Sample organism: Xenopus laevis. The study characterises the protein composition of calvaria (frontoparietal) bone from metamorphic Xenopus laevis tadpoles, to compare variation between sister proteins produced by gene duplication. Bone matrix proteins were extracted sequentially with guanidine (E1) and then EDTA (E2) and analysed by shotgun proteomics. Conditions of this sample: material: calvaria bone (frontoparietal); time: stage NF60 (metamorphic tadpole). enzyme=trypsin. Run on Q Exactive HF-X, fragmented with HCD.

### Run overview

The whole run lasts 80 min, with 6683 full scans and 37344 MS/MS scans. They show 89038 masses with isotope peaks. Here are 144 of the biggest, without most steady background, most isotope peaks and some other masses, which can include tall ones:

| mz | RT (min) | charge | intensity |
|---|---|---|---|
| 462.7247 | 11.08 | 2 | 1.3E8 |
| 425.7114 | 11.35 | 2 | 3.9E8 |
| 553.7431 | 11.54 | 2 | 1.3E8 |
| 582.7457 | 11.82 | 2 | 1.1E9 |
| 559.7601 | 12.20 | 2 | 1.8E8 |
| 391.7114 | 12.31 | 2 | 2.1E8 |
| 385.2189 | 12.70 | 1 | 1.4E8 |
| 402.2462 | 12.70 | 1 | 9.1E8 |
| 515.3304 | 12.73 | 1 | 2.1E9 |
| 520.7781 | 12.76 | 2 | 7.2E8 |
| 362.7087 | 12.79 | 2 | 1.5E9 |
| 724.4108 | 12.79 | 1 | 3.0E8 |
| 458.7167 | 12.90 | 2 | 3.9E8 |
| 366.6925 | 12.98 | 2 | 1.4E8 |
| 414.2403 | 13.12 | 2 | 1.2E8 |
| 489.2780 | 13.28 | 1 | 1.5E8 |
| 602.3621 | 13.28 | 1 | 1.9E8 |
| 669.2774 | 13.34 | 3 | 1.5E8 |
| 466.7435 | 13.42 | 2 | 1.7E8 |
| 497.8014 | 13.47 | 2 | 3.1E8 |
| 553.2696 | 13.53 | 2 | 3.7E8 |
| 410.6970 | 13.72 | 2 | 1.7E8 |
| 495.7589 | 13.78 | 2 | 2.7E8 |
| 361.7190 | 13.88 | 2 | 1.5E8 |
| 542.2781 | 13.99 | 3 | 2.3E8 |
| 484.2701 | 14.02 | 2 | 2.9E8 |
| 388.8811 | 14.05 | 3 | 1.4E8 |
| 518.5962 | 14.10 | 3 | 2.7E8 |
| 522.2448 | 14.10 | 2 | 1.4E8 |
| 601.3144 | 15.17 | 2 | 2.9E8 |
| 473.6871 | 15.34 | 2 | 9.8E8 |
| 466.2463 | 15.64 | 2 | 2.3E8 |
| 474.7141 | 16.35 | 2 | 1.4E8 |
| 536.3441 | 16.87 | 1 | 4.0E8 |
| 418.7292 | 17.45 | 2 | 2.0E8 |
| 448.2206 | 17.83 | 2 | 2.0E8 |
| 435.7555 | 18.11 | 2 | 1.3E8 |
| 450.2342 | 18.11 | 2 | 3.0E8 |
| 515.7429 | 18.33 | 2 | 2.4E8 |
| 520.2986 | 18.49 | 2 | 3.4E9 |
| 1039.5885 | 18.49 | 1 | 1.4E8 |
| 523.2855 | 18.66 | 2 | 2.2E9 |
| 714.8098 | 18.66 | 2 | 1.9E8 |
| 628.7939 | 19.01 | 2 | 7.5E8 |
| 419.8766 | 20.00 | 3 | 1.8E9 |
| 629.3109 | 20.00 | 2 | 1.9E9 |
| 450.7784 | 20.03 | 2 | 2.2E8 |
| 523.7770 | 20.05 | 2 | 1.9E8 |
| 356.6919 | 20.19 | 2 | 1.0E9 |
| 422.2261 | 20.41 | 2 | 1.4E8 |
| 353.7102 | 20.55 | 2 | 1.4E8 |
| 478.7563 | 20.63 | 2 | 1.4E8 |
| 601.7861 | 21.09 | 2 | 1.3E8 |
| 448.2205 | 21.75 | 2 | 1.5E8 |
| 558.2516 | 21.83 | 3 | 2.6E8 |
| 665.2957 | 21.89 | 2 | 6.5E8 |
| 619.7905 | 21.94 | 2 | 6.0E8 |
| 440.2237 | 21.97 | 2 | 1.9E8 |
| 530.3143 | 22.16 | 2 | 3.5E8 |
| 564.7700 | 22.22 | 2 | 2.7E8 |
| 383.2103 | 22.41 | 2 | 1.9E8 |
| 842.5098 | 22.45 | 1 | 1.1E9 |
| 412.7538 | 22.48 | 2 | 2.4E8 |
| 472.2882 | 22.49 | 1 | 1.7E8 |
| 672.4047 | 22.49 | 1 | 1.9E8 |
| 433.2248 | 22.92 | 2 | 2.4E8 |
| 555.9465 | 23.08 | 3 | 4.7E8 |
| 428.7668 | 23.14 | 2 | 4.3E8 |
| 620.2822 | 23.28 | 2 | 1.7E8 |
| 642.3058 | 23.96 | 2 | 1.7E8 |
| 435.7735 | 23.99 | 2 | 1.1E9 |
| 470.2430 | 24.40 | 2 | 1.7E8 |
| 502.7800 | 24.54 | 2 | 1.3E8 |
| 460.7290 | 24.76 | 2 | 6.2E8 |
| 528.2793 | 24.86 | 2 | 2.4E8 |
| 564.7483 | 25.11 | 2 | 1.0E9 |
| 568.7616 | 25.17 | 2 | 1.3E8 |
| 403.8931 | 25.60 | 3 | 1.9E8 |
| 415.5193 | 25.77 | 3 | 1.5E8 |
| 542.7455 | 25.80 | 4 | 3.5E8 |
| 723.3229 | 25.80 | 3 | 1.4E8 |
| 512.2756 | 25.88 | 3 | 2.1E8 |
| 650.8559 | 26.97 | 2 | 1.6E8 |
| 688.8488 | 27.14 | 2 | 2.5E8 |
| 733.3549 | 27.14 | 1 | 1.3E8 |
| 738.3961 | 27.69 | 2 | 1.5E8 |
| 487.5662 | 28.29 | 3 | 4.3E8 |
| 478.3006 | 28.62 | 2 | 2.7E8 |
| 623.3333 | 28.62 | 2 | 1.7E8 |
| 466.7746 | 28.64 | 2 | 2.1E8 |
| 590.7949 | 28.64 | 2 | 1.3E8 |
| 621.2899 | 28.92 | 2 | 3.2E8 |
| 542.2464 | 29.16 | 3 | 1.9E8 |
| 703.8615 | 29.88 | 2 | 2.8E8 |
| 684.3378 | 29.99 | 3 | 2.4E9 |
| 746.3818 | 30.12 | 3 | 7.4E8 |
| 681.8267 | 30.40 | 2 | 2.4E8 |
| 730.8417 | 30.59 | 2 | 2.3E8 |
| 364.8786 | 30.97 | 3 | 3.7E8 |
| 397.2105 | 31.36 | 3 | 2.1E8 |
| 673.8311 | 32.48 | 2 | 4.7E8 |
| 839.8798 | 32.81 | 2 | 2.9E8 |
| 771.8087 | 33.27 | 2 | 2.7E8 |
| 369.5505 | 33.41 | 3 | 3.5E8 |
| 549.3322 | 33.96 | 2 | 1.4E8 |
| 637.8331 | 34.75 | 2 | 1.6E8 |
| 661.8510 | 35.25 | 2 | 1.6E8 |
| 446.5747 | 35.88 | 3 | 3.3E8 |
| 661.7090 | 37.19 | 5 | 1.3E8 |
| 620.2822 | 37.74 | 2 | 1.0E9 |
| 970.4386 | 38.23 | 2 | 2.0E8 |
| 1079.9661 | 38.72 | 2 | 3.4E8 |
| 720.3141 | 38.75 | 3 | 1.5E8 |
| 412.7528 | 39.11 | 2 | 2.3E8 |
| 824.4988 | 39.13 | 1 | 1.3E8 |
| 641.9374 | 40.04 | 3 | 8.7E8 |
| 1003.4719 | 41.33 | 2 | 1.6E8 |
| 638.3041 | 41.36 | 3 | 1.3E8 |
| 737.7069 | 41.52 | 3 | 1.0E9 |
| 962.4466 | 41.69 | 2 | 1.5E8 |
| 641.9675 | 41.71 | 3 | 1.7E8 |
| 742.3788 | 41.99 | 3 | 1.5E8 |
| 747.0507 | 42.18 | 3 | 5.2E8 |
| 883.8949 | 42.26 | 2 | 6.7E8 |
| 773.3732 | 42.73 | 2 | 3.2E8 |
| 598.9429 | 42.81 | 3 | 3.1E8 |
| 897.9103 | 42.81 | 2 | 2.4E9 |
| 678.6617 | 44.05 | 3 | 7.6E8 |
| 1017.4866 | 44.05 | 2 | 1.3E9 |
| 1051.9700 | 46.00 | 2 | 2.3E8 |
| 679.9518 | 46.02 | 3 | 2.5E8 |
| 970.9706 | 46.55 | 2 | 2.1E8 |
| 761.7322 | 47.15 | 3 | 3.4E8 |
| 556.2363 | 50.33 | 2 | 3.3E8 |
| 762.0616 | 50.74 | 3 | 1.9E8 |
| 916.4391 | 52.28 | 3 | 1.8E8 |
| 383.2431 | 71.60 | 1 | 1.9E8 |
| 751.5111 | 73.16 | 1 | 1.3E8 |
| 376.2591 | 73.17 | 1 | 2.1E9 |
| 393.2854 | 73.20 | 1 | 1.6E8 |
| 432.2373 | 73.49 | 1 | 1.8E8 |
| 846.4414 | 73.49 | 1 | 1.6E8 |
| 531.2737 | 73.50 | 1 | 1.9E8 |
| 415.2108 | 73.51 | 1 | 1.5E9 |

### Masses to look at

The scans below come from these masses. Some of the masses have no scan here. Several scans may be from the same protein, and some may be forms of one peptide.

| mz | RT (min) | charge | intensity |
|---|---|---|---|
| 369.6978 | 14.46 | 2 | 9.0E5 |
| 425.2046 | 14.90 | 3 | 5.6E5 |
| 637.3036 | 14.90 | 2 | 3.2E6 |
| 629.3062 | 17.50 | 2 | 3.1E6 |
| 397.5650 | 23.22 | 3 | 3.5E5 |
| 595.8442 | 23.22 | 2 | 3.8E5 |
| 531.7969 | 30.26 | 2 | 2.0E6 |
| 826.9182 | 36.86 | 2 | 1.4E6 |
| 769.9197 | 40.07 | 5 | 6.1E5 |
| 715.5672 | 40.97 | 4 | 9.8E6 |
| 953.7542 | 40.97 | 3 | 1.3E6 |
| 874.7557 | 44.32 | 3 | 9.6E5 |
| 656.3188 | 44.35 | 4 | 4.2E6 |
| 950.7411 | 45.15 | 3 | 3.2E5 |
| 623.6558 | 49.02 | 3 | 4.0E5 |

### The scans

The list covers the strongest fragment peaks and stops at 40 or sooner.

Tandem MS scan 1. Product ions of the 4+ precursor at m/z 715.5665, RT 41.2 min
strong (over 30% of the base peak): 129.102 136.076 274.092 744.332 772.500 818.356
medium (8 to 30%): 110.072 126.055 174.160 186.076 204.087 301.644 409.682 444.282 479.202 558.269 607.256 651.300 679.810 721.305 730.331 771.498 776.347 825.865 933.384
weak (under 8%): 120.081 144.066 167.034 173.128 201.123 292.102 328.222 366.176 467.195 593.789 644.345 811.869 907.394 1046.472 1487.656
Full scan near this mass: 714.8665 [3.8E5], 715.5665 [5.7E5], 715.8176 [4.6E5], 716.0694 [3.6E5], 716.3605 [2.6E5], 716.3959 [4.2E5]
Peptide: DLHLC(cam)HPELADGEYYIDPNQGC(cam)SR - 99%
Source protein: Collagen alpha-1(V) chain isoform X1 (col5a1.L, A0A8J0THQ1)
Ion assignments: 479.202 [y4]; 607.256 [y5]; 721.305 [y6]; 818.356 [y7]; 409.682 [y7^2]; 933.384 [y8]; 467.195 [y8^2]; 1046.472 [y9]; 366.176 [b3]; 776.347 [b6]; 558.269 [b9^2]; 593.789 [b10^2]; 651.300 [b11^2]; 679.810 [b12^2]; 1487.656 [b13]; 744.332 [b13^2]; 825.865 [b14^2]; 907.394 [b15^2]; 201.123 [a2]; 110.072 [imm H]; 136.076 [imm Y]

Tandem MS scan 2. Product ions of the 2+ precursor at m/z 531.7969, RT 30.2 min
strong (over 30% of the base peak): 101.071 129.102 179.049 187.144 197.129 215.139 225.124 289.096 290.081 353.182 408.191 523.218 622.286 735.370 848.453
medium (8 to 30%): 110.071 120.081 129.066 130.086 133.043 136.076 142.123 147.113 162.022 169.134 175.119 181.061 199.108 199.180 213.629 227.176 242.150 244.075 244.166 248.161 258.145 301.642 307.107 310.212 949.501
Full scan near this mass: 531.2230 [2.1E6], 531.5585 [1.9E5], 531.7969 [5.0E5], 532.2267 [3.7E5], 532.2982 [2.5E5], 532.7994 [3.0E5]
Peptide: ITLIVDC(cam)TK - 99%
Source protein: Collagen alpha-1(V) chain isoform X1 (col5a1.L, A0A8J0THQ1)
Ion assignments: 147.113 [y1]; 248.161 [y2]; 408.191 [y3]; 523.218 [y4]; 622.286 [y5]; 735.370 [y6]; 848.453 [y7]; 949.501 [y8]; 215.139 [b2]; 129.102 [y1-H2O]; 130.086 [y1-NH3]; 197.129 [b2-H2O]; 310.212 [b3-H2O]; 187.144 [a2]; 199.180 [int(LI-CO)]; 227.176 [int(LI)]; 133.043 [imm C(cam)]

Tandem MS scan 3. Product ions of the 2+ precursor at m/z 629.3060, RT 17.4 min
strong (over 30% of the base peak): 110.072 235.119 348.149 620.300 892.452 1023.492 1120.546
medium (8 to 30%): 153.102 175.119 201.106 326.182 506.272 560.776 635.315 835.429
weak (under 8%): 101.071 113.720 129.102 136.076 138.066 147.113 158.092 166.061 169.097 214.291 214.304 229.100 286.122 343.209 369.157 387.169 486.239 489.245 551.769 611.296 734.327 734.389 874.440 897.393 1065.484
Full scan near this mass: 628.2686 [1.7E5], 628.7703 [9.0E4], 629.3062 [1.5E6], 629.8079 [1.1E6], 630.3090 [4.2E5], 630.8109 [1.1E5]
Peptide: HPMGTVEYPAR - 99%
Source protein: Collagen alpha-1(V) chain isoform X1 (col5a1.L, A0A8J0THQ1)
Ion assignments: 175.119 [y1]; 343.209 [y3]; 506.272 [y4]; 635.315 [y5]; 734.389 [y6]; 835.429 [y7]; 892.452 [y8]; 1023.492 [y9]; 1120.546 [y10]; 560.776 [y10^2]; 235.119 [b2]; 158.092 [y1-NH3]; 326.182 [y3-NH3]; 489.245 [y4-NH3]; 874.440 [y8-H2O]; 551.769 [y10-H2O^2]; 348.149 [b3-H2O]; 734.327 [b7-H2O]; 897.393 [b8-H2O]; 1065.484 [b10-H2O]; 620.300 [precursor-H2O^2]; 169.097 [int(PA)]; 201.106 [int(PM-CO)]; 229.100 [int(PM)]; 286.122 [int(PMG)]; 387.169 [int(PMGT)]; 486.239 [int(PMGTV)]; 110.072 [imm H]; 136.076 [imm Y]

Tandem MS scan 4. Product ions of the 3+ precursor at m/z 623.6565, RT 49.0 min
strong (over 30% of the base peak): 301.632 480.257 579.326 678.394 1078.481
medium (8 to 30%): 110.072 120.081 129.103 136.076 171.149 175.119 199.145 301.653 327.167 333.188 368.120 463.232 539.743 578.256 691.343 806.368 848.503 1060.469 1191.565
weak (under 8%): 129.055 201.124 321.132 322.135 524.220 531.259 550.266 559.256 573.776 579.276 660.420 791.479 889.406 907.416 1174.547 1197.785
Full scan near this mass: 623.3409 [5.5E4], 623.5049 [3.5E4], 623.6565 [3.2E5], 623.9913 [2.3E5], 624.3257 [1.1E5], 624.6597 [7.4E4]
Peptide: DDHPILDTNGIVVFGTR - 99%
Source protein: Collagen alpha-1(V) chain isoform X1 (col5a1.L, A0A8J0THQ1)
Ion assignments: 175.119 [y1]; 333.188 [y3]; 480.257 [y4]; 579.326 [y5]; 678.394 [y6]; 791.479 [y7]; 848.503 [y8]; 368.120 [b3]; 578.256 [b5]; 691.343 [b6]; 806.368 [b7]; 907.416 [b8]; 1078.481 [b10]; 539.743 [b10^2]; 1191.565 [b11]; 463.232 [y4-NH3]; 889.406 [b8-H2O]; 1060.469 [b10-H2O]; 1174.547 [b11-NH3]; 550.266 [a5]; 171.149 [int(VV-CO)]; 199.145 [int(VV)]; 110.072 [imm H]; 120.081 [imm F]

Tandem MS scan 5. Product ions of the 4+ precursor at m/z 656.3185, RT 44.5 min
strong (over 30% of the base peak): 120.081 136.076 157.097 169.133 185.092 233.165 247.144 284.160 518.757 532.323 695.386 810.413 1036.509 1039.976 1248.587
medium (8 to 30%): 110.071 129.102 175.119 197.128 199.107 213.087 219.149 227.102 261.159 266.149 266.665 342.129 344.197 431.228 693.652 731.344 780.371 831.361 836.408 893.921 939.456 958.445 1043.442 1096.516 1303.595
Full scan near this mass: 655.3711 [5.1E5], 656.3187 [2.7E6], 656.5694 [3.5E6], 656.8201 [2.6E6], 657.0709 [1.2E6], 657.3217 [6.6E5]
Peptide: SPVFIYEDHTGKPDPEDYPIFR - 99%
Source protein: Collagen alpha-1(V) chain isoform X1 (col5a1.L, A0A8J0THQ1)
Ion assignments: 175.119 [y1]; 532.323 [y4]; 266.665 [y4^2]; 695.386 [y5]; 810.413 [y6]; 939.456 [y7]; 1036.509 [y8]; 518.757 [y8^2]; 1248.587 [y10]; 893.921 [y15^2]; 958.445 [y16^2]; 1039.976 [y17^2]; 693.652 [y17^3]; 1096.516 [y18^2]; 731.344 [y18^3]; 780.371 [y19^3]; 185.092 [b2]; 284.160 [b3]; 431.228 [b4]; 266.149 [b3-H2O]; 157.097 [a2]; 169.133 [int(PV-CO)]; 197.128 [int(PV)]; 199.107 [int(PE-CO)]; 213.087 [int(PD)]; 219.149 [int(VF-CO)]; 227.102 [int(PE)]; 233.165 [int(FI-CO)]; 247.144 [int(VF)]; 261.159 [int(FI)]; 342.129 [int(DPE)]; 344.197 [int(PVF)]; 110.071 [imm H]; 120.081 [imm F]; 136.076 [imm Y]

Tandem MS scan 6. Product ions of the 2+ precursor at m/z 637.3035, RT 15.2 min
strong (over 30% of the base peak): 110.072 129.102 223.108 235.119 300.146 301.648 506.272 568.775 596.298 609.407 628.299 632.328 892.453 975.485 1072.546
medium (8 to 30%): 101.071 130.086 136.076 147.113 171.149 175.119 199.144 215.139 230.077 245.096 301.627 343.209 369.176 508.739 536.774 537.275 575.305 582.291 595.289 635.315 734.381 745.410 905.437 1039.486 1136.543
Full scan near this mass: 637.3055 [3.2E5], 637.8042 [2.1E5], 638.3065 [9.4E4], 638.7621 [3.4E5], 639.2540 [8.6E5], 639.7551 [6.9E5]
Compared with scan 3, this peptide measures about 15.99 Da heavier. The peaks in common include scan 3's b2, y1, y3, y4, y5, y6 and y8. Shifted by that mass, divided by the ion's charge: that scan's y9 to 1039.486, y10 to 1136.543, y10^2 to 568.775.
Peptide: HPM(ox)GTVEYPAR - 99%
Source protein: Collagen alpha-1(V) chain isoform X1 (col5a1.L, A0A8J0THQ1)
Ion assignments: 175.119 [y1]; 343.209 [y3]; 506.272 [y4]; 635.315 [y5]; 734.381 [y6]; 892.453 [y8]; 1039.486 [y9]; 1136.543 [y10]; 568.775 [y10^2]; 235.119 [b2]; 975.485 [y9-CH4SO]; 1072.546 [y10-CH4SO]; 536.774 [y10-CH4SO^2]; 628.299 [precursor-H2O^2]; 110.072 [imm H]; 136.076 [imm Y]; 537.275 [y10-CH4SO^2 iso1]

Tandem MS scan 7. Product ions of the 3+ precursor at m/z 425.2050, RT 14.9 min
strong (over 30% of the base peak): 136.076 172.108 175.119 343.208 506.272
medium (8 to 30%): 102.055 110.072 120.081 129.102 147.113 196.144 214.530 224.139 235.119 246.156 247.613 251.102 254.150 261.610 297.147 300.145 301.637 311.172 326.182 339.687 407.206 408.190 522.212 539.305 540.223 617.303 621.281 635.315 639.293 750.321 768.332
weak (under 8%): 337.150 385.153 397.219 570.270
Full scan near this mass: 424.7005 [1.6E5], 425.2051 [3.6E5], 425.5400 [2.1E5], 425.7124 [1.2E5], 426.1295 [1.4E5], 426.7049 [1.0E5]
Same neutral mass as scan 6, in a different charge state and at about the same time. Recurring here: that scan's b2, y1, y3, y4 and y5.
Peptide: HPM(ox)GTVEYPAR - 99%
Source protein: Collagen alpha-1(V) chain isoform X1 (col5a1.L, A0A8J0THQ1)
Ion assignments: 175.119 [y1]; 246.156 [y2]; 343.208 [y3]; 172.108 [y3^2]; 506.272 [y4]; 635.315 [y5]; 235.119 [b2]; 540.223 [b5]; 639.293 [b6]; 768.332 [b7]; 326.182 [y3-NH3]; 617.303 [y5-H2O]; 522.212 [b5-H2O]; 261.610 [b5-H2O^2]; 621.281 [b6-H2O]; 750.321 [b7-H2O]; 102.055 [imm E]; 110.072 [imm H]; 136.076 [imm Y]

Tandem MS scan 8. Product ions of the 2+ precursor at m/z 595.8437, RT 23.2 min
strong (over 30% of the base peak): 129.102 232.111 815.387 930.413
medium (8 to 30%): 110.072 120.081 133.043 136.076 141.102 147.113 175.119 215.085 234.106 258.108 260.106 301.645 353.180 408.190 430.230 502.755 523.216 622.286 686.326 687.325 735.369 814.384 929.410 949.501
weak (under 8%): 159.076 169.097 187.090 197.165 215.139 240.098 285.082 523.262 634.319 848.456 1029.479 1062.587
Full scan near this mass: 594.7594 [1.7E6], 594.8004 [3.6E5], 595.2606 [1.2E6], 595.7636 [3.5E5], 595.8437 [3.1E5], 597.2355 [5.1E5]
Compared with scan 2, this peptide measures about 128.09 Da heavier. Recurring here: that scan's y1, y3, y4, y5, y6, y7 and y8.
Peptide: KITLIVDC(cam)TK - 90%
Source protein: Collagen alpha-1(V) chain isoform X1 (col5a1.L, A0A8J0THQ1)
Ion assignments: 147.113 [y1]; 408.190 [y3]; 523.216 [y4]; 622.286 [y5]; 735.369 [y6]; 848.456 [y7]; 949.501 [y8]; 1062.587 [y9]; 129.102 [y1-H2O]; 133.043 [imm C(cam)]

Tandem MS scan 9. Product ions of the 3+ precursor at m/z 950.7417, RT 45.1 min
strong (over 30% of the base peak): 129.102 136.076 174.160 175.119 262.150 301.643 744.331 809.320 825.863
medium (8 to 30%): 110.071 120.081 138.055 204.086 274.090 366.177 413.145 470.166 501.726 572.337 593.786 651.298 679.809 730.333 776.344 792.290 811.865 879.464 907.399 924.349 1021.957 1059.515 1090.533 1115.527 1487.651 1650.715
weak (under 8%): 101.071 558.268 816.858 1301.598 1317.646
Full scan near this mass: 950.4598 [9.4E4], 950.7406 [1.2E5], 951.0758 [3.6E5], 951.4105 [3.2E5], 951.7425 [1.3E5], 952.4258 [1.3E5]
Against scan 1, the neutral mass is about 9.03 Da lighter. Shared peaks include scan 1's b9^2, b10^2, b11^2, b12^2, b13, b13^2, b14^2 and b15^2. Moved by the same mass: that scan's y4 to 470.166, y7 to 809.320, y8 to 924.349.
Peptide: DLHLC(cam)HPELADGEYYIDPNQGC(triox)SR - 90%
Source protein: Collagen alpha-1(V) chain isoform X1 (col5a1.L, A0A8J0THQ1)
Ion assignments: 175.119 [y1]; 262.150 [y2]; 413.145 [y3]; 470.166 [y4]; 809.320 [y7]; 924.349 [y8]; 366.177 [b3]; 776.344 [b6]; 501.726 [b8^2]; 1115.527 [b9]; 558.268 [b9^2]; 593.786 [b10^2]; 1301.598 [b11]; 651.298 [b11^2]; 679.809 [b12^2]; 1487.651 [b13]; 744.331 [b13^2]; 1650.715 [b14]; 825.863 [b14^2]; 907.399 [b15^2]; 792.290 [y7-NH3]; 816.858 [b14-H2O^2]; 101.071 [imm Q]; 110.071 [imm H]; 136.076 [imm Y]

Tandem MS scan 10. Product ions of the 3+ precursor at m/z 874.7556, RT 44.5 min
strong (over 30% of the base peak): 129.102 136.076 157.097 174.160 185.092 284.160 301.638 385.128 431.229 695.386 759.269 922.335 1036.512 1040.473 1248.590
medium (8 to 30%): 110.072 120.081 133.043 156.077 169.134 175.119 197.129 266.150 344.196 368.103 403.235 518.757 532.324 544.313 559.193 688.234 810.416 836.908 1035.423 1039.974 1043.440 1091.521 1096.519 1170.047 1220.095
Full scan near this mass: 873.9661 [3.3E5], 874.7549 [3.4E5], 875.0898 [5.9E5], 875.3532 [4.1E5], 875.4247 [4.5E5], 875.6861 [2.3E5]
The same neutral mass as scan 5, in a different charge state and at about the same time. Recurring here: that scan's y4, y5, y6, y8, y8^2, y10, y17^2 and y18^2.
Peptide: SPVFIYEDHTGKPDPEDYPIFR - 90%
Source protein: Collagen alpha-1(V) chain isoform X1 (col5a1.L, A0A8J0THQ1)
Ion assignments: 175.119 [y1]; 532.324 [y4]; 695.386 [y5]; 810.416 [y6]; 1036.512 [y8]; 518.757 [y8^2]; 1248.590 [y10]; 1039.974 [y17^2]; 1096.519 [y18^2]; 1170.047 [y19^2]; 185.092 [b2]; 284.160 [b3]; 431.229 [b4]; 544.313 [b5]; 266.150 [b3-H2O]; 157.097 [a2]; 403.235 [a4]; 169.134 [int(PV-CO)]; 197.129 [int(PV)]; 344.196 [int(PVF)]; 110.072 [imm H]; 120.081 [imm F]; 136.076 [imm Y]; 1040.473 [y17^2 iso1]

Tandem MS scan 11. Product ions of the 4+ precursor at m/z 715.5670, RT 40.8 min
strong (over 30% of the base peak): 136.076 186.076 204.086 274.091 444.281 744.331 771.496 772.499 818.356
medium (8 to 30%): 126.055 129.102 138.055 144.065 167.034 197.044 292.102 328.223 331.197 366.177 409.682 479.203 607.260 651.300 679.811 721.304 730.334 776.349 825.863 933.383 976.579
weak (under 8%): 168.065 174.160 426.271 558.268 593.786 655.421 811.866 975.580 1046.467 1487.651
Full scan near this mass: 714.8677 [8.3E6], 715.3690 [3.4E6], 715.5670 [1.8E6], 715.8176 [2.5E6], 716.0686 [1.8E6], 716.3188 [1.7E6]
Same precursor as scan 1 and at about the same time. The peaks in common include that scan's b14^2, y4, y5, y6, y7, y7^2, y8 and y9.
Peptide: DLHLC(cam)HPELADGEYYIDPNQGC(cam)SR - 99%
Source protein: Collagen alpha-1(V) chain isoform X1 (col5a1.L, A0A8J0THQ1)
Ion assignments: 479.203 [y4]; 607.260 [y5]; 721.304 [y6]; 818.356 [y7]; 409.682 [y7^2]; 933.383 [y8]; 1046.467 [y9]; 366.177 [b3]; 776.349 [b6]; 558.268 [b9^2]; 593.786 [b10^2]; 651.300 [b11^2]; 679.811 [b12^2]; 1487.651 [b13]; 744.331 [b13^2]; 825.863 [b14^2]; 136.076 [imm Y]

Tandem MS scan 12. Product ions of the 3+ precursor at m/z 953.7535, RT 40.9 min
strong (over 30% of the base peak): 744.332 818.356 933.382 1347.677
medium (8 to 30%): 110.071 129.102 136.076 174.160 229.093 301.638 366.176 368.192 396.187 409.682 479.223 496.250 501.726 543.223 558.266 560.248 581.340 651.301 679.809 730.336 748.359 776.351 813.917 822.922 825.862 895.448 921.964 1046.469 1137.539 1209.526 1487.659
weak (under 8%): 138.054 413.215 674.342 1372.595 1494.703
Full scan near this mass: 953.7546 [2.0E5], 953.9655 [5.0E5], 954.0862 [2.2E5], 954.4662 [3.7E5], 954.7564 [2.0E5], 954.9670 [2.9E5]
Same neutral mass as scan 11, at another charge and at about the same time. Recurring here: scan 11's b12^2, b13, b13^2, b14^2, y7, y7^2, y8 and y9.
Peptide: DLHLC(cam)HPELADGEYYIDPNQGC(cam)SR - 90%
Source protein: Collagen alpha-1(V) chain isoform X1 (col5a1.L, A0A8J0THQ1)
Ion assignments: 818.356 [y7]; 409.682 [y7^2]; 933.382 [y8]; 1046.469 [y9]; 1209.526 [y10]; 1372.595 [y11]; 366.176 [b3]; 776.351 [b6]; 501.726 [b8^2]; 558.266 [b9^2]; 651.301 [b11^2]; 679.809 [b12^2]; 1487.659 [b13]; 744.332 [b13^2]; 825.862 [b14^2]; 748.359 [a6]; 110.071 [imm H]; 136.076 [imm Y]
Probably mixed in: GGNLAM(ox)PIDEQEYAALAK/2 at m/z 953.96, with 229.093 [b3]; 413.215 [b5]; 560.248 [b6]; 1137.539 [y10]; 1347.677 [y12]; 1494.703 [y13]

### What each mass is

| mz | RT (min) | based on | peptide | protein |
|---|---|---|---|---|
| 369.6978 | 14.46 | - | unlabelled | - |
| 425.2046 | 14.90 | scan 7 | HPM(ox)GTVEYPAR | col5a1.L |
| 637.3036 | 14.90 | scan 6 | HPM(ox)GTVEYPAR | col5a1.L |
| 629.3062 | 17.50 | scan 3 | HPMGTVEYPAR | col5a1.L |
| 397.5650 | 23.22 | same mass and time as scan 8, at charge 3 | KITLIVDC(cam)TK | col5a1.L |
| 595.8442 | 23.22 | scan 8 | KITLIVDC(cam)TK | col5a1.L |
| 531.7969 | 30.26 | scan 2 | ITLIVDC(cam)TK | col5a1.L |
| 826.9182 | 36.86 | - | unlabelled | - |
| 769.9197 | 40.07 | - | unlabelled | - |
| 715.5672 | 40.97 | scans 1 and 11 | DLHLC(cam)HPELADGEYYIDPNQGC(cam)SR | col5a1.L |
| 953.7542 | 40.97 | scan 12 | DLHLC(cam)HPELADGEYYIDPNQGC(cam)SR | col5a1.L |
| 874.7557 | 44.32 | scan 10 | SPVFIYEDHTGKPDPEDYPIFR | col5a1.L |
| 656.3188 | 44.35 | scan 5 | SPVFIYEDHTGKPDPEDYPIFR | col5a1.L |
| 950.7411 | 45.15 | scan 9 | DLHLC(cam)HPELADGEYYIDPNQGC(triox)SR | col5a1.L |
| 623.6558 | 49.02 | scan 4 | DDHPILDTNGIVVFGTR | col5a1.L |

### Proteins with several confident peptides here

- Scans 1, 2, 3, 4, 5, 6, 7, 8, 9, 10, 11 and 12: 6 peptides of Collagen alpha-1(V) chain isoform X1 (col5a1.L, A0A8J0THQ1). These scans cover residues 133-154, 174-183, 192-208, 1648-1658 and 1662-1685 of its 1859 residues.